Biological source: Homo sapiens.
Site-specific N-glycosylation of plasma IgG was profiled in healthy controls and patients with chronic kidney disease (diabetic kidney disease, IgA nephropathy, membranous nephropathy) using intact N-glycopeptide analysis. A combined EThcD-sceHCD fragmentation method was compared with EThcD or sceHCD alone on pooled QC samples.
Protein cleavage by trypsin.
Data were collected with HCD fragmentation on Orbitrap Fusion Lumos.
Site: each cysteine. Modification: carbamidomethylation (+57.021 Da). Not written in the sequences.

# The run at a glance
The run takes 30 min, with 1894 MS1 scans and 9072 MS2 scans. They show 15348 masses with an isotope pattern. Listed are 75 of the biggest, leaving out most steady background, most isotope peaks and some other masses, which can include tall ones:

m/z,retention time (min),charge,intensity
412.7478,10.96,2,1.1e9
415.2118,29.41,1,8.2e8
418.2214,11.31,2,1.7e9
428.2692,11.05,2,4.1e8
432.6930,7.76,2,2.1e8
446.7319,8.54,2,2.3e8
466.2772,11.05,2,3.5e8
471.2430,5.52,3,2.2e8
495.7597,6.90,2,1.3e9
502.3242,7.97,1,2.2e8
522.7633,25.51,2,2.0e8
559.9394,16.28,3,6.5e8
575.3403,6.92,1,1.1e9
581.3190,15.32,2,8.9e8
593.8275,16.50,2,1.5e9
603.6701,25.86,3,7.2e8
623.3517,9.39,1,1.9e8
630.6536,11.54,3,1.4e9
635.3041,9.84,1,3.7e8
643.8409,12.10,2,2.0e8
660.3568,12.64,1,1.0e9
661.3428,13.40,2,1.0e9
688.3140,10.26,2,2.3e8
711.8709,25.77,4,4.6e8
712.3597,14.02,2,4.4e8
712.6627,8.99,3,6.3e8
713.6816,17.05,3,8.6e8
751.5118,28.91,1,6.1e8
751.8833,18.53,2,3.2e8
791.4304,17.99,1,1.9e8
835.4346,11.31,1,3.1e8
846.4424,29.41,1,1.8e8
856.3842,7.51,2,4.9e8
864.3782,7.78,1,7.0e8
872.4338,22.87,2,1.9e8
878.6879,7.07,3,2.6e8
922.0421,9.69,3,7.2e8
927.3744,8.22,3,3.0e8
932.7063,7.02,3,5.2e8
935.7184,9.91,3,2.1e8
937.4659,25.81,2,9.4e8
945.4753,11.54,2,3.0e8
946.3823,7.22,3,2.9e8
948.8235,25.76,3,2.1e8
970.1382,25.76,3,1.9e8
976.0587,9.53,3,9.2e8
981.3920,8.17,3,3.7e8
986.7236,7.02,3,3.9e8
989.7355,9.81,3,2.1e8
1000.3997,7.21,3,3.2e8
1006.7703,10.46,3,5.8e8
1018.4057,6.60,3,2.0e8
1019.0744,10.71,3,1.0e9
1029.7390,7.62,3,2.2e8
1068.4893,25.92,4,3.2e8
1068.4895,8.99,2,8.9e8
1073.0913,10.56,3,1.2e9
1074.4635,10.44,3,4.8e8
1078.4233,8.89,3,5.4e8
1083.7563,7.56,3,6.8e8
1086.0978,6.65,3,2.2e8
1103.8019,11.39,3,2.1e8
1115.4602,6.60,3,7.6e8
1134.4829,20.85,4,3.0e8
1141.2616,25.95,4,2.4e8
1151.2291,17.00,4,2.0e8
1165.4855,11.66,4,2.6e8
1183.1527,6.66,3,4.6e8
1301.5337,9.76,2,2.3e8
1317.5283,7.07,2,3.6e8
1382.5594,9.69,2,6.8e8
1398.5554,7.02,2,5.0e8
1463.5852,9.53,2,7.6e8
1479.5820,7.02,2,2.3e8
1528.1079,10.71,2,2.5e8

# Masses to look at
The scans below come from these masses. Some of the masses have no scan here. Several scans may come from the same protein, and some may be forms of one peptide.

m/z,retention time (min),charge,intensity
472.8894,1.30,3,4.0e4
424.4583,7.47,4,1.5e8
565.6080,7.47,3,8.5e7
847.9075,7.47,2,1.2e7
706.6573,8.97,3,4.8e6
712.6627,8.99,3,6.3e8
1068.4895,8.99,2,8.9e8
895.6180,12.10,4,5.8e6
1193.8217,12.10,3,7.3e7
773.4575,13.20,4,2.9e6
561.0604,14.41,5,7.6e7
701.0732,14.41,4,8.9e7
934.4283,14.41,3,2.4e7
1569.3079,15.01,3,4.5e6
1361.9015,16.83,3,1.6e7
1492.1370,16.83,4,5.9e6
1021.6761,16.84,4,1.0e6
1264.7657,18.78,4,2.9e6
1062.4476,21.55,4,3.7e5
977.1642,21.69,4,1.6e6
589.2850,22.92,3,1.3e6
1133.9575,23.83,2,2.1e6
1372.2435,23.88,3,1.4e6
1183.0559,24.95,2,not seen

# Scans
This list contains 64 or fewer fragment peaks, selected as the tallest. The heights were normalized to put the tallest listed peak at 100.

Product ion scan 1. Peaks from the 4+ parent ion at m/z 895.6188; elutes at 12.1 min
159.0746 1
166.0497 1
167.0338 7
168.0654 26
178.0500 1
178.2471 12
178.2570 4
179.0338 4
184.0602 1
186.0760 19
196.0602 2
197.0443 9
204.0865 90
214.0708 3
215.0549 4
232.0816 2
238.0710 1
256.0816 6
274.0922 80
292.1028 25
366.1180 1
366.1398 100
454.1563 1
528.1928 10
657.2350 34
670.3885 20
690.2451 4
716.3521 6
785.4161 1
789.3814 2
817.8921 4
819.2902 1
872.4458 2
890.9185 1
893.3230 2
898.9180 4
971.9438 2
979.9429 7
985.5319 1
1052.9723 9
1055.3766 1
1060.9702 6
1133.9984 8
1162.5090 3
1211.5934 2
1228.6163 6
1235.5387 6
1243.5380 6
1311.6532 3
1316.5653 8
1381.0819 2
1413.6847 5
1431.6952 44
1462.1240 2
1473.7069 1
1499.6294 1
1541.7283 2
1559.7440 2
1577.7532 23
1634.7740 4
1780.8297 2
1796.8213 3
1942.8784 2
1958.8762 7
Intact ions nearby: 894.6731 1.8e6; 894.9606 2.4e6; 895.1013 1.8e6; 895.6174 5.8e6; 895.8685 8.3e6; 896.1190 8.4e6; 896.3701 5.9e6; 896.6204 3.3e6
Candidates, best first:
  EN[Glycan:HexNAc4Hex5Fuc1NeuAc2]ISDPTSPLR | 90%
From: Immunoglobulin J chain (JCHAIN, P01591)
Fragment matches:
ion	m/z
y6+	670.3885
y7+ +D	785.4161
y8+ +S	872.4458
y9+ +I	985.5319
oxonium HexNAc-2H2O	168.0654
oxonium HexNAc-H2O	186.0760
oxonium HexNAc	204.0865
oxonium NeuAc-H2O	274.0922
oxonium NeuAc	292.1028
oxonium HexHexNAc	366.1398
oxonium Hex2HexNAc	528.1928
oxonium HexHexNAcNeuAc	657.2350
Y1++	716.3521
Y1+Fuc++	789.3814
Y2++	817.8921
Y2+Fuc++	890.9185
Y3++	898.9180
Y4++	979.9429
Y5++	1060.9702
Y0+	1228.6163
Y1+	1431.6952
Y1+Fuc+	1577.7532
Y2+	1634.7740
Y2+Fuc+	1780.8297
Y3+	1796.8213
Y4+	1958.8762

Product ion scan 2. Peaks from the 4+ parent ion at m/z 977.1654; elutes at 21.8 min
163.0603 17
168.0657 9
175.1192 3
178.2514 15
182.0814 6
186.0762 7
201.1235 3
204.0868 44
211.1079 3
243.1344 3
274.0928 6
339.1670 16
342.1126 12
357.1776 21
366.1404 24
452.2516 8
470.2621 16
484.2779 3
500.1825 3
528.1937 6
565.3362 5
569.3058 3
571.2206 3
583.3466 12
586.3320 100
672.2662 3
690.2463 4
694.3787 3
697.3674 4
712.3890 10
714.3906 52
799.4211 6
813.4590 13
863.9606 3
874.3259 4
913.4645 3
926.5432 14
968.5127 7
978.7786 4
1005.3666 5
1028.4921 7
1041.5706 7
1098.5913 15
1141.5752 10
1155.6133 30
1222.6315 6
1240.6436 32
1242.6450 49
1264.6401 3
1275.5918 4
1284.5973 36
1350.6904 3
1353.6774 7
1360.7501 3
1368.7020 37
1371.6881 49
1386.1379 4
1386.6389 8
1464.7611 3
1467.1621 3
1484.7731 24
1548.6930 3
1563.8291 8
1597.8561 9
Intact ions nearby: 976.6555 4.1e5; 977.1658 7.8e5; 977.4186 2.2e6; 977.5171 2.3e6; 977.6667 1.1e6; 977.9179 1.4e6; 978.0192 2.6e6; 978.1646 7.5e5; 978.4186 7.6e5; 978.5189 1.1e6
Candidates, best first:
  STGKPTLYN[Glycan:HexNAc2Hex7]VSLVMSDTAGTCY | 90%
From: Immunoglobulin mu heavy chain (P0DOX6)
Fragment matches:
ion	m/z
y1+ +Y	182.0814
y2+ +C	342.1126
y4+ +GT	500.1825
y5+ +A	571.2206
y6+ +T	672.2662
y8+ +SD	874.3259
y9+ +M	1005.3666
b13+	1360.7501
b4-NH3+	357.1776
oxonium HexNAc-2H2O	168.0657
oxonium HexNAc-H2O	186.0762
oxonium HexNAc	204.0868
oxonium HexHexNAc	366.1404
oxonium Hex2HexNAc	528.1937
Y1++	1284.5973
Y2++	1386.1379
Y3++	1467.1621
Y2++ 13C	1386.6389

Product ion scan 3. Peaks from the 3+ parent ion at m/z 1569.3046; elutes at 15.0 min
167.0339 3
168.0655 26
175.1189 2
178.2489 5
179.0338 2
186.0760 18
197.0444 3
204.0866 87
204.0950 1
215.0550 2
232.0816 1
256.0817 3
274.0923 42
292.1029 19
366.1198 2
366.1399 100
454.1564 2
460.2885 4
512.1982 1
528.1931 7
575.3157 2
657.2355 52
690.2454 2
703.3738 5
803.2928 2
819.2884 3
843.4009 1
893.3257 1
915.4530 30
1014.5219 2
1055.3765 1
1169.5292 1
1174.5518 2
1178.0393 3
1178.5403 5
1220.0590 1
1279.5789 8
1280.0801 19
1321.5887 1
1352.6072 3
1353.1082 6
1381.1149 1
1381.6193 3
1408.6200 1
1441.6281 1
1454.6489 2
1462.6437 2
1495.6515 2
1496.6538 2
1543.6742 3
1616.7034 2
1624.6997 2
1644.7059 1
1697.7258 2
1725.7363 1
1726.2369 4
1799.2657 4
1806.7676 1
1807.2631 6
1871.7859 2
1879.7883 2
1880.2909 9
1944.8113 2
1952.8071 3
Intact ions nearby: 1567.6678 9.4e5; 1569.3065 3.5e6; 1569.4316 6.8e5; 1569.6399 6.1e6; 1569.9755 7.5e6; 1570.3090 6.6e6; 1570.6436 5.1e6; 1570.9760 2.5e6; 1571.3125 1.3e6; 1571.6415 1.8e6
Candidates, best first:
  GLTFQQN[Glycan:HexNAc4Hex5Fuc1NeuAc2]ASSM[Oxidation]CVPDQDTAIR | 90%
From: Immunoglobulin heavy constant mu (IGHM, P01871) (or a close relative)
Fragment matches:
ion	m/z
y1+ +R	175.1189
y4+ +TAI	460.2885
y5+ +D	575.3157
y6+ +Q	703.3738
y8+ +PD	915.4530
y9+ +V	1014.5219
y10+ +C	1174.5518
y11+ +M[Oxidation]	1321.5887
y12+ +S	1408.6200
y13+ +S	1495.6515
b8-NH3+	843.4009
oxonium HexNAc-2H2O	168.0655
oxonium HexNAc-H2O	186.0760
oxonium HexNAc	204.0866
oxonium NeuAc-H2O	274.0923
oxonium NeuAc	292.1029
oxonium HexHexNAc	366.1399
oxonium HexHexNAcFuc	512.1982
oxonium Hex2HexNAc	528.1931
oxonium HexHexNAcNeuAc	657.2355
Y0++	1178.0393
Y1++	1279.5789
Y1+Fuc++	1352.6072
Y2++	1381.1149
Y0++ 13C	1178.5403
Y1++ 13C	1280.0801
Y1+Fuc++ 13C	1353.1082
Y2++ 13C	1381.6193
y13+ 13C	1496.6538

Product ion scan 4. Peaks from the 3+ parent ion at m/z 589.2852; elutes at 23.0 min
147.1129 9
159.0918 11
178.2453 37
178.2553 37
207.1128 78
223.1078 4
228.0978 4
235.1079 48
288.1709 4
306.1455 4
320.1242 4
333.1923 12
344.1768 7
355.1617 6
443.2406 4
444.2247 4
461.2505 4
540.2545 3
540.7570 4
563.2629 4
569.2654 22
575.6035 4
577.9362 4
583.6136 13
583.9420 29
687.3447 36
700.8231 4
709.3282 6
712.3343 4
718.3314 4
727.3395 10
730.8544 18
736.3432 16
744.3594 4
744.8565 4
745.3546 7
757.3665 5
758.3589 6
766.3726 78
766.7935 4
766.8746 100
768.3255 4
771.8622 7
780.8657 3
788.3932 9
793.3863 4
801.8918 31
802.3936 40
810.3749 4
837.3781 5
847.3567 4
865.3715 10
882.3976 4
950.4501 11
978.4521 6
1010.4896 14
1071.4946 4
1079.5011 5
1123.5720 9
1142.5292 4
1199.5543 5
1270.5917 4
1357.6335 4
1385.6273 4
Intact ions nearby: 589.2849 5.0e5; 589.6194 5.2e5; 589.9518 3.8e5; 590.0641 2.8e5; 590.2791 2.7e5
Candidates, best first: not identified

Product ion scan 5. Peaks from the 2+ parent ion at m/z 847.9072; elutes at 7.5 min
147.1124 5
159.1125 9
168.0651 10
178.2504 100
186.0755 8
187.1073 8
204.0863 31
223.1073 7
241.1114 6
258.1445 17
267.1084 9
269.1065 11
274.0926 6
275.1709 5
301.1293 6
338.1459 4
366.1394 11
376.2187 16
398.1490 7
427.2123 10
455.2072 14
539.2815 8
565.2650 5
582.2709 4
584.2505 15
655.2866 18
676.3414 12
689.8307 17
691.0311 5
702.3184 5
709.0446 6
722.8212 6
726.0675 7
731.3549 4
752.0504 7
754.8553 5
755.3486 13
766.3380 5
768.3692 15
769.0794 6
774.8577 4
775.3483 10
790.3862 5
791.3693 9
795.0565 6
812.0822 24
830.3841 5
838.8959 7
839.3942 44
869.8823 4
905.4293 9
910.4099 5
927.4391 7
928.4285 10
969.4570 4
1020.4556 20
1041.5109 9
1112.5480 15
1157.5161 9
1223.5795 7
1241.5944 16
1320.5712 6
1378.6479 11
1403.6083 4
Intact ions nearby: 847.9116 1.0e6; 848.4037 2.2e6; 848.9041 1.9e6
Candidates, best first:
  SVMHEALHNHYTQK | 99%
From: Immunoglobulin gamma-1 heavy chain (P0DOX5) (or a close relative)
Fragment matches:
ion	m/z
y1+ +K	147.1124
y2+ +Q	275.1709
y3+ +T	376.2187
y4+ +Y	539.2815
y5+ +H	676.3414
y6+ +N	790.3862
y7+ +H	927.4391
y12++	754.8553
b2+ +SV	187.1073
b4+ +MH	455.2072
b5+ +E	584.2505
b6+ +A	655.2866
b7+ +L	768.3692
b8+ +H	905.4293
b13++	774.8577
y2-NH3+	258.1445
y7-NH3+	910.4099
y10-NH3+	1223.5795
b12-NH3+	1403.6083
b13-NH3++	766.3380
a2+	159.1125
a4+	427.2123
precursor-H2O++	838.8959
precursor-NH3++	839.3942
internal HEA	338.1459
internal MHE	398.1490

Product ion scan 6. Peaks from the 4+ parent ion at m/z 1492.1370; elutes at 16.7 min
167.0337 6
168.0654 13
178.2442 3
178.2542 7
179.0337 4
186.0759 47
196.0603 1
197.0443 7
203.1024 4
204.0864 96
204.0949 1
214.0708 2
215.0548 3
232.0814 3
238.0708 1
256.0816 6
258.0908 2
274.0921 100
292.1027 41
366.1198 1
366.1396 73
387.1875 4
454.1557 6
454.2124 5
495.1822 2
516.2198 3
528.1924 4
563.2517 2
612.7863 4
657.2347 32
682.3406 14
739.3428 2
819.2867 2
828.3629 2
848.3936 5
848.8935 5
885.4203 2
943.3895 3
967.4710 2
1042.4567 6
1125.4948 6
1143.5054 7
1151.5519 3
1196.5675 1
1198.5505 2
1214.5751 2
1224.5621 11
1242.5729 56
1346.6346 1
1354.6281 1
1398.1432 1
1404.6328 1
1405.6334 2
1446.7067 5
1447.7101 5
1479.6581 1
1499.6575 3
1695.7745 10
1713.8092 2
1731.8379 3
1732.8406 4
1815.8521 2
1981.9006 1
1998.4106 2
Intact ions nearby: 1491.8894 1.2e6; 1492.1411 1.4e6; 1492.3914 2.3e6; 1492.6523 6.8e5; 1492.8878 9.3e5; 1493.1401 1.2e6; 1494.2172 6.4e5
Candidates, best first: no confident match

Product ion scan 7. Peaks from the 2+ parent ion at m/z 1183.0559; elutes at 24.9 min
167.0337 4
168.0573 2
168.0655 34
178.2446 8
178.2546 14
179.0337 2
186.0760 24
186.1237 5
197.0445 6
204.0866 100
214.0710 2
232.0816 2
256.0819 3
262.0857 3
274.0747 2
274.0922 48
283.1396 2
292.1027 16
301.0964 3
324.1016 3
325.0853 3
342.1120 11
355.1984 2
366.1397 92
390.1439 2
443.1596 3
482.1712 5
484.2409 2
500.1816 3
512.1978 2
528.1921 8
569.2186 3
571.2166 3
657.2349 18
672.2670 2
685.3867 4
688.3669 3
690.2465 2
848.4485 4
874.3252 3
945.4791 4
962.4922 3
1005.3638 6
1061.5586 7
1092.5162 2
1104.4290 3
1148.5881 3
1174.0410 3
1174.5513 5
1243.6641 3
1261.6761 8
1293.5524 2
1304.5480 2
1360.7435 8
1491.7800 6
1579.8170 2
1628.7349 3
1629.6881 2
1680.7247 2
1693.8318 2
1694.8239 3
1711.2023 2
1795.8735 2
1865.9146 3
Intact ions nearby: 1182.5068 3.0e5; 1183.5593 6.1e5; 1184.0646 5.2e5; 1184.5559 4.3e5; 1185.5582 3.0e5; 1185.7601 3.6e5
Candidates, best first:
  STGKPTLYNVSLVMSDTAGTCY | 99%
From: Immunoglobulin mu heavy chain (P0DOX6)
Fragment matches:
ion	m/z
y2+ +CY	342.1120
y3+ +T	443.1596
y4+ +G	500.1816
y5+ +A	571.2166
y6+ +T	672.2670
y8+ +SD	874.3252
y9+ +M	1005.3638
y10+ +V	1104.4290
y12+ +SL	1304.5480
y15+ +YNV	1680.7247
b7+	685.3867
b8+ +Y	848.4485
b9+ +N	962.4922
b10+ +V	1061.5586
b11+ +S	1148.5881
b12+ +L	1261.6761
b13+ +V	1360.7435
b14+ +M	1491.7800
b16+ +SD	1693.8318
b18+ +TA	1865.9146
b21++ +GTC	1092.5162
y2-H2O+	324.1016
y4-H2O+	482.1712
b9-NH3+	945.4791
b12-H2O+	1243.6641
precursor-H2O++	1174.0410
precursor-NH3++	1174.5513
b16+ 13C	1694.8239

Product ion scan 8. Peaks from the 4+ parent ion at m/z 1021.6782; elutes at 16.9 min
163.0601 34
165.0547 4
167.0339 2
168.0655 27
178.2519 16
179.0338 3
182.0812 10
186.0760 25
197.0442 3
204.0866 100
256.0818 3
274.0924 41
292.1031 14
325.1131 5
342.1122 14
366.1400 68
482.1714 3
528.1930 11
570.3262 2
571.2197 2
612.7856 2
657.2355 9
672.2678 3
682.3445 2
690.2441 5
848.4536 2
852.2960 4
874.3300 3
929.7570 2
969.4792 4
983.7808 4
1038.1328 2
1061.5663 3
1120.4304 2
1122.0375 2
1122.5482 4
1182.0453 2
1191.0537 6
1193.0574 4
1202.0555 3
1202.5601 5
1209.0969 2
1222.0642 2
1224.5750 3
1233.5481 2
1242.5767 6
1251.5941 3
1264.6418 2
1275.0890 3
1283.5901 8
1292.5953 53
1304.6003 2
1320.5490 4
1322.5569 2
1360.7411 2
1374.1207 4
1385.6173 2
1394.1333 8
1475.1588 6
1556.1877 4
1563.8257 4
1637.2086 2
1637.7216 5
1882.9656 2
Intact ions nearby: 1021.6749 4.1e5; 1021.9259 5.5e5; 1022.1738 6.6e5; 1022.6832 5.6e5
Candidates, best first:
  STGKPTLYNVSLVM[Oxidation]SDTAGTCY plus an N-glycan near 1703 Da; its composition is open | 90%
From: Immunoglobulin mu heavy chain (P0DOX6)
Fragment matches:
ion	m/z
y1+ +Y	182.0812
y2+ +C	342.1122
y5+ +AGT	571.2197
y6+ +T	672.2678
y8+ +SD	874.3300
y10+ +VM[Oxidation]	1120.4304
y12+ +SL	1320.5490
b8+	848.4536
b10+ +NV	1061.5663
b13+ +SLV	1360.7411
y4-H2O+	482.1714
oxonium HexNAc-2H2O	168.0655
oxonium HexNAc-H2O	186.0760
oxonium HexNAc	204.0866
oxonium HexHexNAc	366.1400
oxonium Hex2HexNAc	528.1930
Y2+++	929.7570
Y3+++	983.7808
Y0++	1191.0537
Y1++	1292.5953
Y2++	1394.1333
Y3++	1475.1588
Y4++	1556.1877
Y5++	1637.2086
Y5++ 13C	1637.7216

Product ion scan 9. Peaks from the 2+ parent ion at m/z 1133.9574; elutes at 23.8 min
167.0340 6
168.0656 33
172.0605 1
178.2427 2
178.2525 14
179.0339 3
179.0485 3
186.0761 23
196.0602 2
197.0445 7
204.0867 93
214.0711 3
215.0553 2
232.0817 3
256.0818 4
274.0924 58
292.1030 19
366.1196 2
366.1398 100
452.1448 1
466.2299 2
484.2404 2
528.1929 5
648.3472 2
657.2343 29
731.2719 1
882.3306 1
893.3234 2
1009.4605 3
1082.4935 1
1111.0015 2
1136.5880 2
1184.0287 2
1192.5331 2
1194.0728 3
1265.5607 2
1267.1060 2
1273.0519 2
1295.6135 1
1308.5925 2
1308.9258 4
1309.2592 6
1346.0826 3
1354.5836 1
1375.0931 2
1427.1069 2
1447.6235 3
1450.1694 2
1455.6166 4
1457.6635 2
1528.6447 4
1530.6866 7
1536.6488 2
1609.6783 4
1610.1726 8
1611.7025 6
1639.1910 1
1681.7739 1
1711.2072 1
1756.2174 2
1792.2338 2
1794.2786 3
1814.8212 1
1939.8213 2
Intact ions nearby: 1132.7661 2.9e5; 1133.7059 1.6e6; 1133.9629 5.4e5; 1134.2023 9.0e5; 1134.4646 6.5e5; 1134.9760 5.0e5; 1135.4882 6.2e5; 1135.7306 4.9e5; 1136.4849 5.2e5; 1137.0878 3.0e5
Candidates, best first: no confident match

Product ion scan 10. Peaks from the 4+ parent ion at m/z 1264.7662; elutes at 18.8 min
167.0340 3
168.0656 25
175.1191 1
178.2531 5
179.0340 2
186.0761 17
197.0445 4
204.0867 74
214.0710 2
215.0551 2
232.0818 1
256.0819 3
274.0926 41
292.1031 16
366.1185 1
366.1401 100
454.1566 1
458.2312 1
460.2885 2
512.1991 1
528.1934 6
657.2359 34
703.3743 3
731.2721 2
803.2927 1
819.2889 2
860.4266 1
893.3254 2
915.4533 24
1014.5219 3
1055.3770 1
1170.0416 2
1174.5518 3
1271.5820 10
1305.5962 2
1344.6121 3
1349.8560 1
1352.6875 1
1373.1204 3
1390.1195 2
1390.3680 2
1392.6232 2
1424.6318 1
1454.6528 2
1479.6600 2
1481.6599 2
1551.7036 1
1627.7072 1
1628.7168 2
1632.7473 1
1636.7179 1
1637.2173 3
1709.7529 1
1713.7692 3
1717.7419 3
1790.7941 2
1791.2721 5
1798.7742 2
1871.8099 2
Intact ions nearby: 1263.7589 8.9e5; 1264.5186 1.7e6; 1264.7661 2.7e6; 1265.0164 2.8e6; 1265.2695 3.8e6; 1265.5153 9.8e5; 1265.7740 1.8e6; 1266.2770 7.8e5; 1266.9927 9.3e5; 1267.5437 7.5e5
Candidates, best first:
  GLTFQQN[Glycan:HexNAc5Hex6Fuc1NeuAc2]ASSMCVPDQDTAIR via the M+1 peak | 90%
From: Immunoglobulin heavy constant mu (IGHM, P01871) (or a close relative)
Fragment matches:
ion	m/z
y1+ +R	175.1191
y4+ +TAI	460.2885
y6+ +QD	703.3743
y8+ +PD	915.4533
y8++	458.2312
y9+ +V	1014.5219
y10+ +C	1174.5518
y11+ +M	1305.5962
y12+ +S	1392.6232
y13+ +S	1479.6600
b8+	860.4266
b13+	1424.6318
b15+ +PD	1636.7179
oxonium HexNAc-2H2O	168.0656
oxonium HexNAc-H2O	186.0761
oxonium HexNAc	204.0867
oxonium NeuAc-H2O	274.0926
oxonium NeuAc	292.1031
oxonium HexHexNAc	366.1401
oxonium HexHexNAcFuc	512.1991
oxonium Hex2HexNAc	528.1934
oxonium HexHexNAcNeuAc	657.2359
Y0++	1170.0416
Y1++	1271.5820
Y1+Fuc++	1344.6121
Y2++	1373.1204

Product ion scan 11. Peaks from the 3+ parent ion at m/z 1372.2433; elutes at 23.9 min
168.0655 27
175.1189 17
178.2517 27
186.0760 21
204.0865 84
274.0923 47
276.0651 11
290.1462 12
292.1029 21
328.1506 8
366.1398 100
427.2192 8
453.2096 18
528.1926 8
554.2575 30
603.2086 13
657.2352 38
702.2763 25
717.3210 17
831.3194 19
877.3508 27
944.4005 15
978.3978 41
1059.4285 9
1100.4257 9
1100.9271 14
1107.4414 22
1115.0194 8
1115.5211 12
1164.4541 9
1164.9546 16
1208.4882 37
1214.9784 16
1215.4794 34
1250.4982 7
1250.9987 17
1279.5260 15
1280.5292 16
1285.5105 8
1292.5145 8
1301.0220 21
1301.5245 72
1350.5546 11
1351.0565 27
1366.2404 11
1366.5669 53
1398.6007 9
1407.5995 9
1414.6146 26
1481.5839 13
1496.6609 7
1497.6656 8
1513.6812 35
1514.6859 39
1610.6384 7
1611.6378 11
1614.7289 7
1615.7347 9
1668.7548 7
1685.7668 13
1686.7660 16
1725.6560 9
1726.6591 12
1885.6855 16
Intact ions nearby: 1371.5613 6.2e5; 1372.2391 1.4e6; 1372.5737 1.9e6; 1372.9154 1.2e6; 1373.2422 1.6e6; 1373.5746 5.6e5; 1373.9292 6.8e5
Candidates, best first:
  CDPTEVELDNQIVTATQSNICDEDSATETCYTYDR via the M+1 peak | 90%
From: Immunoglobulin J chain (JCHAIN, P01591)
Fragment matches:
ion	m/z
y1+ +R	175.1189
y2+ +D	290.1462
y3+ +Y	453.2096
y4+ +T	554.2575
y5+ +Y	717.3210
y6+ +C	877.3508
y7+ +T	978.3978
y8+ +E	1107.4414
y9+ +T	1208.4882
y10+ +A	1279.5260
y11+ +S	1366.5669
y12+ +D	1481.5839
y13+ +E	1610.6384
y14+ +D	1725.6560
y15+ +C	1885.6855
y18++ +SNI	1100.4257
y19++ +Q	1164.4541
y20++ +T	1214.9784
y21++ +A	1250.4982
y22++ +T	1301.0220
y23++ +V	1350.5546
b2+ +CD	276.0651
b5+ +PTE	603.2086
b6+ +V	702.2763
b7+ +E	831.3194
b8+ +L	944.4005
b9+ +D	1059.4285
b11+ +NQ	1301.5245
b12+ +I	1414.6146
b13+ +V	1513.6812
b14+ +T	1614.7289
b15+ +A	1685.7668
y22-NH3++	1292.5145
b13-NH3+	1496.6609
b15-NH3+	1668.7548
precursor-NH3+++	1366.2404
internal PTE	328.1506
internal PTEV	427.2192
y18++ 13C	1100.9271
y19++ 13C	1164.9546
y20++ 13C	1215.4794
y21++ 13C	1250.9987
y10+ 13C	1280.5292
y23++ 13C	1351.0565
b13-NH3+ 13C	1497.6656
b13+ 13C	1514.6859
y13+ 13C	1611.6378
b14+ 13C	1615.7347
b15+ 13C	1686.7660
y14+ 13C	1726.6591

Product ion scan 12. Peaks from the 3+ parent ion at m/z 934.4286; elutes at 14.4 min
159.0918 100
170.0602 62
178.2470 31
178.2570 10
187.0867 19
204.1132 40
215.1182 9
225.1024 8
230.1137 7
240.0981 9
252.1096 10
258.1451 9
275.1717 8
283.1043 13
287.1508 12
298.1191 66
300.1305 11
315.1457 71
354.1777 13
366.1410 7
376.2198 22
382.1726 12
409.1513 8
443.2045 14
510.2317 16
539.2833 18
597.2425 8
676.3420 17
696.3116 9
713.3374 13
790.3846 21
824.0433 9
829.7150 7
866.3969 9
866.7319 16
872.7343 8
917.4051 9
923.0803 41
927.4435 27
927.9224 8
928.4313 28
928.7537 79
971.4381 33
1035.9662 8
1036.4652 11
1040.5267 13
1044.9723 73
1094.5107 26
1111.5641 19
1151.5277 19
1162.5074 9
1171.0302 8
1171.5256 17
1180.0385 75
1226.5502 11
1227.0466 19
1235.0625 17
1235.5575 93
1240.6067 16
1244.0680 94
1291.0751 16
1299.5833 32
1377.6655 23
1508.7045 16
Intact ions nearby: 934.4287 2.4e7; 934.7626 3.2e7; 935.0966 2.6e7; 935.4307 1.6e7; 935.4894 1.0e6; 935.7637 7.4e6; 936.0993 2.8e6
Against scan 5, this peptide measures about 1106.46 Da heavier. The peaks in common include that scan's y2+, y3+, y4+, y5+, y6+ and y7+.
Candidates, best first:
  WQQGNVFSCSVMHEALHNHYTQK | 99%
From: Immunoglobulin gamma-1 heavy chain (P0DOX5) (or a close relative)
Fragment matches:
ion	m/z
y2+ +QK	275.1717
y3+ +T	376.2198
y4+ +Y	539.2833
y5+ +H	676.3420
y6+ +N	790.3846
y7+ +H	927.4435
y8+ +L	1040.5267
y9+ +A	1111.5641
y10+ +E	1240.6067
y11+ +H	1377.6655
y12+ +M	1508.7045
y15++ +CSV	927.9224
y16++ +S	971.4381
y17++ +F	1044.9723
y18++ +V	1094.5107
y19++ +N	1151.5277
y20++ +G	1180.0385
y21++ +Q	1244.0680
y21+++	829.7150
b2+ +WQ	315.1457
b3+ +Q	443.2045
b6+ +GNV	713.3374
y2-NH3+	258.1451
y17-H2O++	1035.9662
y17-NH3++	1036.4652
y20-H2O++	1171.0302
y20-NH3++	1171.5256
y21-H2O++	1235.0625
y21-NH3++	1235.5575
y22-NH3++	1299.5833
b2-NH3+	298.1191
b5-NH3+	597.2425
b6-NH3+	696.3116
a2+	287.1508
precursor-H2O+++	928.4313
precursor-NH3+++	928.7537
internal TQ	230.1137
internal HN	252.1096
internal QGN	300.1305
imm(W)	159.0918

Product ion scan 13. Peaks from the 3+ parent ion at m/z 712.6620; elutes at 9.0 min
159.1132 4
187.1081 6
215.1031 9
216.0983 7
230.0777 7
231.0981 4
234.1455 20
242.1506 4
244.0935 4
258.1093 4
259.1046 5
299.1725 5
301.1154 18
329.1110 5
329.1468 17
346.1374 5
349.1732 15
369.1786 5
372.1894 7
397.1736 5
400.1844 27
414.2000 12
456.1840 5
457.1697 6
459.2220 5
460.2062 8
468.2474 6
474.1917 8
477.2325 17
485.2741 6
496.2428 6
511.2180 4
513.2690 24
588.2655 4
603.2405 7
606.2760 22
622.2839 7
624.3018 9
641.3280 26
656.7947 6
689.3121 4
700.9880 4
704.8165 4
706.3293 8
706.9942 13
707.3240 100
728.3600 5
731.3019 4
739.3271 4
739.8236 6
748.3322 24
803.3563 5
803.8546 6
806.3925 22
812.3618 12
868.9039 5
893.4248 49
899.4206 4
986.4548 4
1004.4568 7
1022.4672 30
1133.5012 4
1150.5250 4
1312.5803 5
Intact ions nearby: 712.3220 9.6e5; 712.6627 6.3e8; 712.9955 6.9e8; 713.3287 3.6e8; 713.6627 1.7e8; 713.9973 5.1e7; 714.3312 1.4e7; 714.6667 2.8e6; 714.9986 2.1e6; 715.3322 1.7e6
Candidates, best first:
  VDNALQSGNSQESVTEQDSK | 99%
From: Immunoglobulin kappa light chain (P0DOX7) (or a close relative)
Fragment matches:
ion	m/z
y2+ +SK	234.1455
y3+ +D	349.1732
y4+ +Q	477.2325
y5+ +E	606.2760
y6+ +T	707.3240
y7+ +V	806.3925
y8+ +S	893.4248
y9+ +E	1022.4672
y10+ +Q	1150.5250
y13++ +GNS	704.8165
y14++ +S	748.3322
y15++ +Q	812.3618
y16++ +L	868.9039
b2+ +VD	215.1031
b3+ +N	329.1468
b4+ +A	400.1844
b5+ +L	513.2690
b6+ +Q	641.3280
b7+ +S	728.3600
b9+ +GN	899.4206
b10+ +S	986.4548
y4-H2O+	459.2220
y4-NH3+	460.2062
y5-H2O+	588.2655
y6-H2O+	689.3121
y9-H2O+	1004.4568
y10-NH3+	1133.5012
y14-H2O++	739.3271
y14-NH3++	739.8236
y15-H2O++	803.3563
y15-NH3++	803.8546
b5-NH3+	496.2428
b6-NH3+	624.3018
b13-H2O+	1312.5803
a2+	187.1081
a4+	372.1894
a5+	485.2741
precursor-NH3+++	706.9942
internal QS	216.0983
internal DN	230.0777
internal TE	231.0981
internal LQ	242.1506
internal QD	244.0935
internal QE	258.1093
internal SGN	259.1046
internal NAL	299.1725
internal DNA	301.1154
internal SGNS	346.1374
internal DNAL	414.2000

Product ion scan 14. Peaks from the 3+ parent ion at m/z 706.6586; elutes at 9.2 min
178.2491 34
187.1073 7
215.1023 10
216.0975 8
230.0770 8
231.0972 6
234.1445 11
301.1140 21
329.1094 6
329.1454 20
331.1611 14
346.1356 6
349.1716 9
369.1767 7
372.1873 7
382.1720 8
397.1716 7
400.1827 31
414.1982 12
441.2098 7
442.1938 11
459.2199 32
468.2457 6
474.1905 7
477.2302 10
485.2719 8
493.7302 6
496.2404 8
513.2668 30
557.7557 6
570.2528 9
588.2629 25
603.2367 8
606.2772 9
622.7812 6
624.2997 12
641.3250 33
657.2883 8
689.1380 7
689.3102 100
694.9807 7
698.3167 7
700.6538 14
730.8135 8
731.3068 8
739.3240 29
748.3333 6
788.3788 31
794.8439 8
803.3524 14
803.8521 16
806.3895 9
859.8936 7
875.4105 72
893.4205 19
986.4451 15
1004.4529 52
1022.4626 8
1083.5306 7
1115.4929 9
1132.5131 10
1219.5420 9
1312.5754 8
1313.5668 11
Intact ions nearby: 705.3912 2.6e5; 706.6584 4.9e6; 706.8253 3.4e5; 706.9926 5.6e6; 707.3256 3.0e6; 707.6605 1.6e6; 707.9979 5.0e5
Candidates, best first: unknown

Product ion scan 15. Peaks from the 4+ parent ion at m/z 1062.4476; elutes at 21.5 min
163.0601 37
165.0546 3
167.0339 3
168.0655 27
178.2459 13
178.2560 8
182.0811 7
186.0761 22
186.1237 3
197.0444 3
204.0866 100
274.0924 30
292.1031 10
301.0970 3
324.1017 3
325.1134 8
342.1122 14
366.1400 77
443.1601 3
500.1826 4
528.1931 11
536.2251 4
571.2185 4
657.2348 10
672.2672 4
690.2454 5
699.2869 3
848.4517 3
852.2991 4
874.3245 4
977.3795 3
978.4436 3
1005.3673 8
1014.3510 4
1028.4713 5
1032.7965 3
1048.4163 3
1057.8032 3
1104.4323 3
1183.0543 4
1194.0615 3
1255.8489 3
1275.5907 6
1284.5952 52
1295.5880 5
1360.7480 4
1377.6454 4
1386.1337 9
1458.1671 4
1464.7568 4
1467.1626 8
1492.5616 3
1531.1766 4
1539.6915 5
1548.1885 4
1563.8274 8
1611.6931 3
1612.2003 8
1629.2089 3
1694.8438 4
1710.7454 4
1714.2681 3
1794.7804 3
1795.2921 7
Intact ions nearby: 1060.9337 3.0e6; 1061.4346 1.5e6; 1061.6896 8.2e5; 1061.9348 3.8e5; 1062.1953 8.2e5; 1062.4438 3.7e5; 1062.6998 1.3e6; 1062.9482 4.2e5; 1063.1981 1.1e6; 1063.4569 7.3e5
Candidates, best first:
  STGKPTLYNVSLVMSDTAGTCY carrying about 1882 Da of N-glycan of unsettled composition | 90%
From: Immunoglobulin mu heavy chain (P0DOX6)
Fragment matches:
ion	m/z
y1+ +Y	182.0811
y2+ +C	342.1122
y3+ +T	443.1601
y4+ +G	500.1826
y5+ +A	571.2185
y6+ +T	672.2672
y8+ +SD	874.3245
y9+ +M	1005.3673
y10+ +V	1104.4323
b8+	848.4517
b13+	1360.7480
y2-H2O+	324.1017
oxonium HexNAc-2H2O	168.0655
oxonium HexNAc-H2O	186.0761
oxonium HexNAc	204.0866
oxonium NeuAc-H2O	274.0924
oxonium NeuAc	292.1031
oxonium HexHexNAc	366.1400
oxonium Hex2HexNAc	528.1931
oxonium HexHexNAcNeuAc	657.2348
Y3+++	978.4436
Y0++	1183.0543
Y1++	1284.5952
Y2++	1386.1337
Y3++	1467.1626
Y4++	1548.1885
Y5++	1629.2089
internal GK	186.1237

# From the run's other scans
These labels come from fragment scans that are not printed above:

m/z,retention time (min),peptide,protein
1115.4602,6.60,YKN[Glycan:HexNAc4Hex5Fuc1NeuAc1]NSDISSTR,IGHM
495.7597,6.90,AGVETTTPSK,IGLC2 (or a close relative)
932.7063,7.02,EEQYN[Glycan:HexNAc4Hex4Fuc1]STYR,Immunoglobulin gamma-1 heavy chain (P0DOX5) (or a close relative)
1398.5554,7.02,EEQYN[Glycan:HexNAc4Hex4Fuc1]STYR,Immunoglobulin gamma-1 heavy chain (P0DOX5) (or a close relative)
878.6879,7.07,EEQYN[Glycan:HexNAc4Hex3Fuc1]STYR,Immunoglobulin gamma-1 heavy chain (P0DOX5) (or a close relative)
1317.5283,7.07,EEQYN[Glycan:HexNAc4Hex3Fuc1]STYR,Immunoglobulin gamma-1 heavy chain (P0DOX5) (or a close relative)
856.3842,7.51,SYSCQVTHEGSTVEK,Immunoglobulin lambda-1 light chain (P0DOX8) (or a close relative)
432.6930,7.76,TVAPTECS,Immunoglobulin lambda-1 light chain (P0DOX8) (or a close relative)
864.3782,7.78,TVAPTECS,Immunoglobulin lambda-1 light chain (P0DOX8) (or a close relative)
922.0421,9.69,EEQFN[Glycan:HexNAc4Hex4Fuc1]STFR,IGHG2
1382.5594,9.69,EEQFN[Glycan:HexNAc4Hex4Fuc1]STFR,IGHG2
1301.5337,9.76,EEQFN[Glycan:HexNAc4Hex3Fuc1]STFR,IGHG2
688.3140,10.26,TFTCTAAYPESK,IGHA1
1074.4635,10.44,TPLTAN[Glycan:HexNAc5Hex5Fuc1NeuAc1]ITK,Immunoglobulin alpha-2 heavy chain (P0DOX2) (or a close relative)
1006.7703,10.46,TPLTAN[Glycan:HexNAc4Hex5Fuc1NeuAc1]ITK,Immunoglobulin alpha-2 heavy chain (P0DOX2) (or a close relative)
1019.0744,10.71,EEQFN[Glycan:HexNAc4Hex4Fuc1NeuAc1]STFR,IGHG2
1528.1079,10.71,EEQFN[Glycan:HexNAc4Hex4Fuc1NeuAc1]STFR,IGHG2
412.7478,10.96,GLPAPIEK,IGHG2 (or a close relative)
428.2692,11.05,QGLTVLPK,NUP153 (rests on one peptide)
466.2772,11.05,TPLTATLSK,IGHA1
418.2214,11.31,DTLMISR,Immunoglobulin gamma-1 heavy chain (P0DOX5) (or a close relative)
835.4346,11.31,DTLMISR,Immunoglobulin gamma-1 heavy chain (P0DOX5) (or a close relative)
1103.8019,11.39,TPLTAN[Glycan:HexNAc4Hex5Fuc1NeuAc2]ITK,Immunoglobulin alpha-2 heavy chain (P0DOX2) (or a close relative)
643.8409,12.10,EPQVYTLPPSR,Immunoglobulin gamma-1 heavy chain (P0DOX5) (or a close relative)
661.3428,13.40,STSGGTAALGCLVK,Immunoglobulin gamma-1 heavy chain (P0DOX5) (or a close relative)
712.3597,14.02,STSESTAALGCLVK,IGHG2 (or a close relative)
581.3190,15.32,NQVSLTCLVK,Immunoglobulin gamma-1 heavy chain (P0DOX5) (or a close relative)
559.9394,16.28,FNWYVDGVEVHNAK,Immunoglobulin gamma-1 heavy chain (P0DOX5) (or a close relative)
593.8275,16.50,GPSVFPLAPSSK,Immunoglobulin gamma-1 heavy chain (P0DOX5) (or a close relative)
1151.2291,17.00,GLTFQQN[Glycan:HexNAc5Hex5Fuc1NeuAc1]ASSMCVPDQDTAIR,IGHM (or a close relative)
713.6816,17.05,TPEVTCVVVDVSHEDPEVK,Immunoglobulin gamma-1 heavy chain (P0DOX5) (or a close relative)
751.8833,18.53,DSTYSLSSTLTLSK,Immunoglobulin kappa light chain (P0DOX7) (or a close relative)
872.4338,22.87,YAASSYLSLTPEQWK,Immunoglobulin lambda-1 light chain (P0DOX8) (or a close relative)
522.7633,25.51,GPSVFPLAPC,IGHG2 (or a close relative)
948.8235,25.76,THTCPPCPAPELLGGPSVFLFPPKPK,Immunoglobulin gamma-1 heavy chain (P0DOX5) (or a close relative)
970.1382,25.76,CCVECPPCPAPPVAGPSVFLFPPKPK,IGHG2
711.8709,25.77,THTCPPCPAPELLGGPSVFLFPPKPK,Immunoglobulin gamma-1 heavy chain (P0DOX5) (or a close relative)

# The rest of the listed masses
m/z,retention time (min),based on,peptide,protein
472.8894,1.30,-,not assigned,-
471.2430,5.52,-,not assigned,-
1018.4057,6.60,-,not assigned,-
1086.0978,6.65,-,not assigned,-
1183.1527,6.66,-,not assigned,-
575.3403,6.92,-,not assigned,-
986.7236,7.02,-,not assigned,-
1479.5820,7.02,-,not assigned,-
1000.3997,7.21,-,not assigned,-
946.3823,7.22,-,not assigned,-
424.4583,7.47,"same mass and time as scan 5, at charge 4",SVMHEALHNHYTQK,Immunoglobulin gamma-1 heavy chain (P0DOX5) (or a close relative)
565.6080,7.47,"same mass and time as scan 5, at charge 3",SVMHEALHNHYTQK,Immunoglobulin gamma-1 heavy chain (P0DOX5) (or a close relative)
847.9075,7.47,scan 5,SVMHEALHNHYTQK,Immunoglobulin gamma-1 heavy chain (P0DOX5) (or a close relative)
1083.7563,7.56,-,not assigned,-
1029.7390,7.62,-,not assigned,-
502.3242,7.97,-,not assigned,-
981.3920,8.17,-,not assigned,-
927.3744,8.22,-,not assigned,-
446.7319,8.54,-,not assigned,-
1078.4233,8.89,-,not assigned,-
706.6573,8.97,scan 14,not assigned,-
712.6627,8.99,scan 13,VDNALQSGNSQESVTEQDSK,Immunoglobulin kappa light chain (P0DOX7) (or a close relative)
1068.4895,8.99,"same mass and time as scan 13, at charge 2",VDNALQSGNSQESVTEQDSK,Immunoglobulin kappa light chain (P0DOX7) (or a close relative)
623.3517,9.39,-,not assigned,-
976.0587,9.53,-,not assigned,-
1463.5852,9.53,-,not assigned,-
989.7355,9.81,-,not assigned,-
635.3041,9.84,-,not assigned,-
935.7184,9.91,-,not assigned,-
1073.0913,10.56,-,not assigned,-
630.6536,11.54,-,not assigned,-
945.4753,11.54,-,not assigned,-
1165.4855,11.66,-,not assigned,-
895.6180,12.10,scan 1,EN[Glycan:HexNAc4Hex5Fuc1NeuAc2]ISDPTSPLR,JCHAIN
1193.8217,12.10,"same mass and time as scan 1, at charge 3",EN[Glycan:HexNAc4Hex5Fuc1NeuAc2]ISDPTSPLR,JCHAIN
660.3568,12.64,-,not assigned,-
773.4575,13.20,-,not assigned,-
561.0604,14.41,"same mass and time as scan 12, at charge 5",WQQGNVFSCSVMHEALHNHYTQK,Immunoglobulin gamma-1 heavy chain (P0DOX5) (or a close relative)
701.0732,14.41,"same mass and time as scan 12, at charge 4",WQQGNVFSCSVMHEALHNHYTQK,Immunoglobulin gamma-1 heavy chain (P0DOX5) (or a close relative)
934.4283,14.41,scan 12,WQQGNVFSCSVMHEALHNHYTQK,Immunoglobulin gamma-1 heavy chain (P0DOX5) (or a close relative)
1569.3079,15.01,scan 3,GLTFQQN[Glycan:HexNAc4Hex5Fuc1NeuAc2]ASSM[Oxidation]CVPDQDTAIR,IGHM (or a close relative)
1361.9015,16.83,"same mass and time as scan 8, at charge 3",STGKPTLYNVSLVM[Oxidation]SDTAGTCY carrying about 1703 Da of N-glycan of unsettled composition,Immunoglobulin mu heavy chain (P0DOX6)
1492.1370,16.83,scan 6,not assigned,-
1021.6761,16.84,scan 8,"STGKPTLYNVSLVM[Oxidation]SDTAGTCY with an N-glycan of about 1703 Da, composition not settled",Immunoglobulin mu heavy chain (P0DOX6)
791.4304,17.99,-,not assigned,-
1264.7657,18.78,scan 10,GLTFQQN[Glycan:HexNAc5Hex6Fuc1NeuAc2]ASSMCVPDQDTAIR via the M+1 peak,IGHM (or a close relative)
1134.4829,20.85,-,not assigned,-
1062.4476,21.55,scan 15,"STGKPTLYNVSLVMSDTAGTCY, glycosylated (about 1882 Da of glycan, composition uncertain)",Immunoglobulin mu heavy chain (P0DOX6)
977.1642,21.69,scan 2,STGKPTLYN[Glycan:HexNAc2Hex7]VSLVMSDTAGTCY,Immunoglobulin mu heavy chain (P0DOX6)
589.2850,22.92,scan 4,not assigned,-
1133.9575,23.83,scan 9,not assigned,-
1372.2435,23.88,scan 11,CDPTEVELDNQIVTATQSNICDEDSATETCYTYDR via the M+1 peak,JCHAIN
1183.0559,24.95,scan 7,STGKPTLYNVSLVMSDTAGTCY,Immunoglobulin mu heavy chain (P0DOX6)
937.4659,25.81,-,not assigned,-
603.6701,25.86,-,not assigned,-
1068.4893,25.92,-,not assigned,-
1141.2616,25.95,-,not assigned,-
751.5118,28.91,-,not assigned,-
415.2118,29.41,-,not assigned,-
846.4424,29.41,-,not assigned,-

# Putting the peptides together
- Scans 1 and 11: 2 peptides of Immunoglobulin J chain (JCHAIN, P01591). These scans cover residues 70-80 and 94-128 of its 159 residues.
- Scans 5 and 12: 2 peptides of Immunoglobulin gamma-1 heavy chain (P0DOX5). These scans cover residues 419-441 of its 449 residues. Each could also come from a close relative.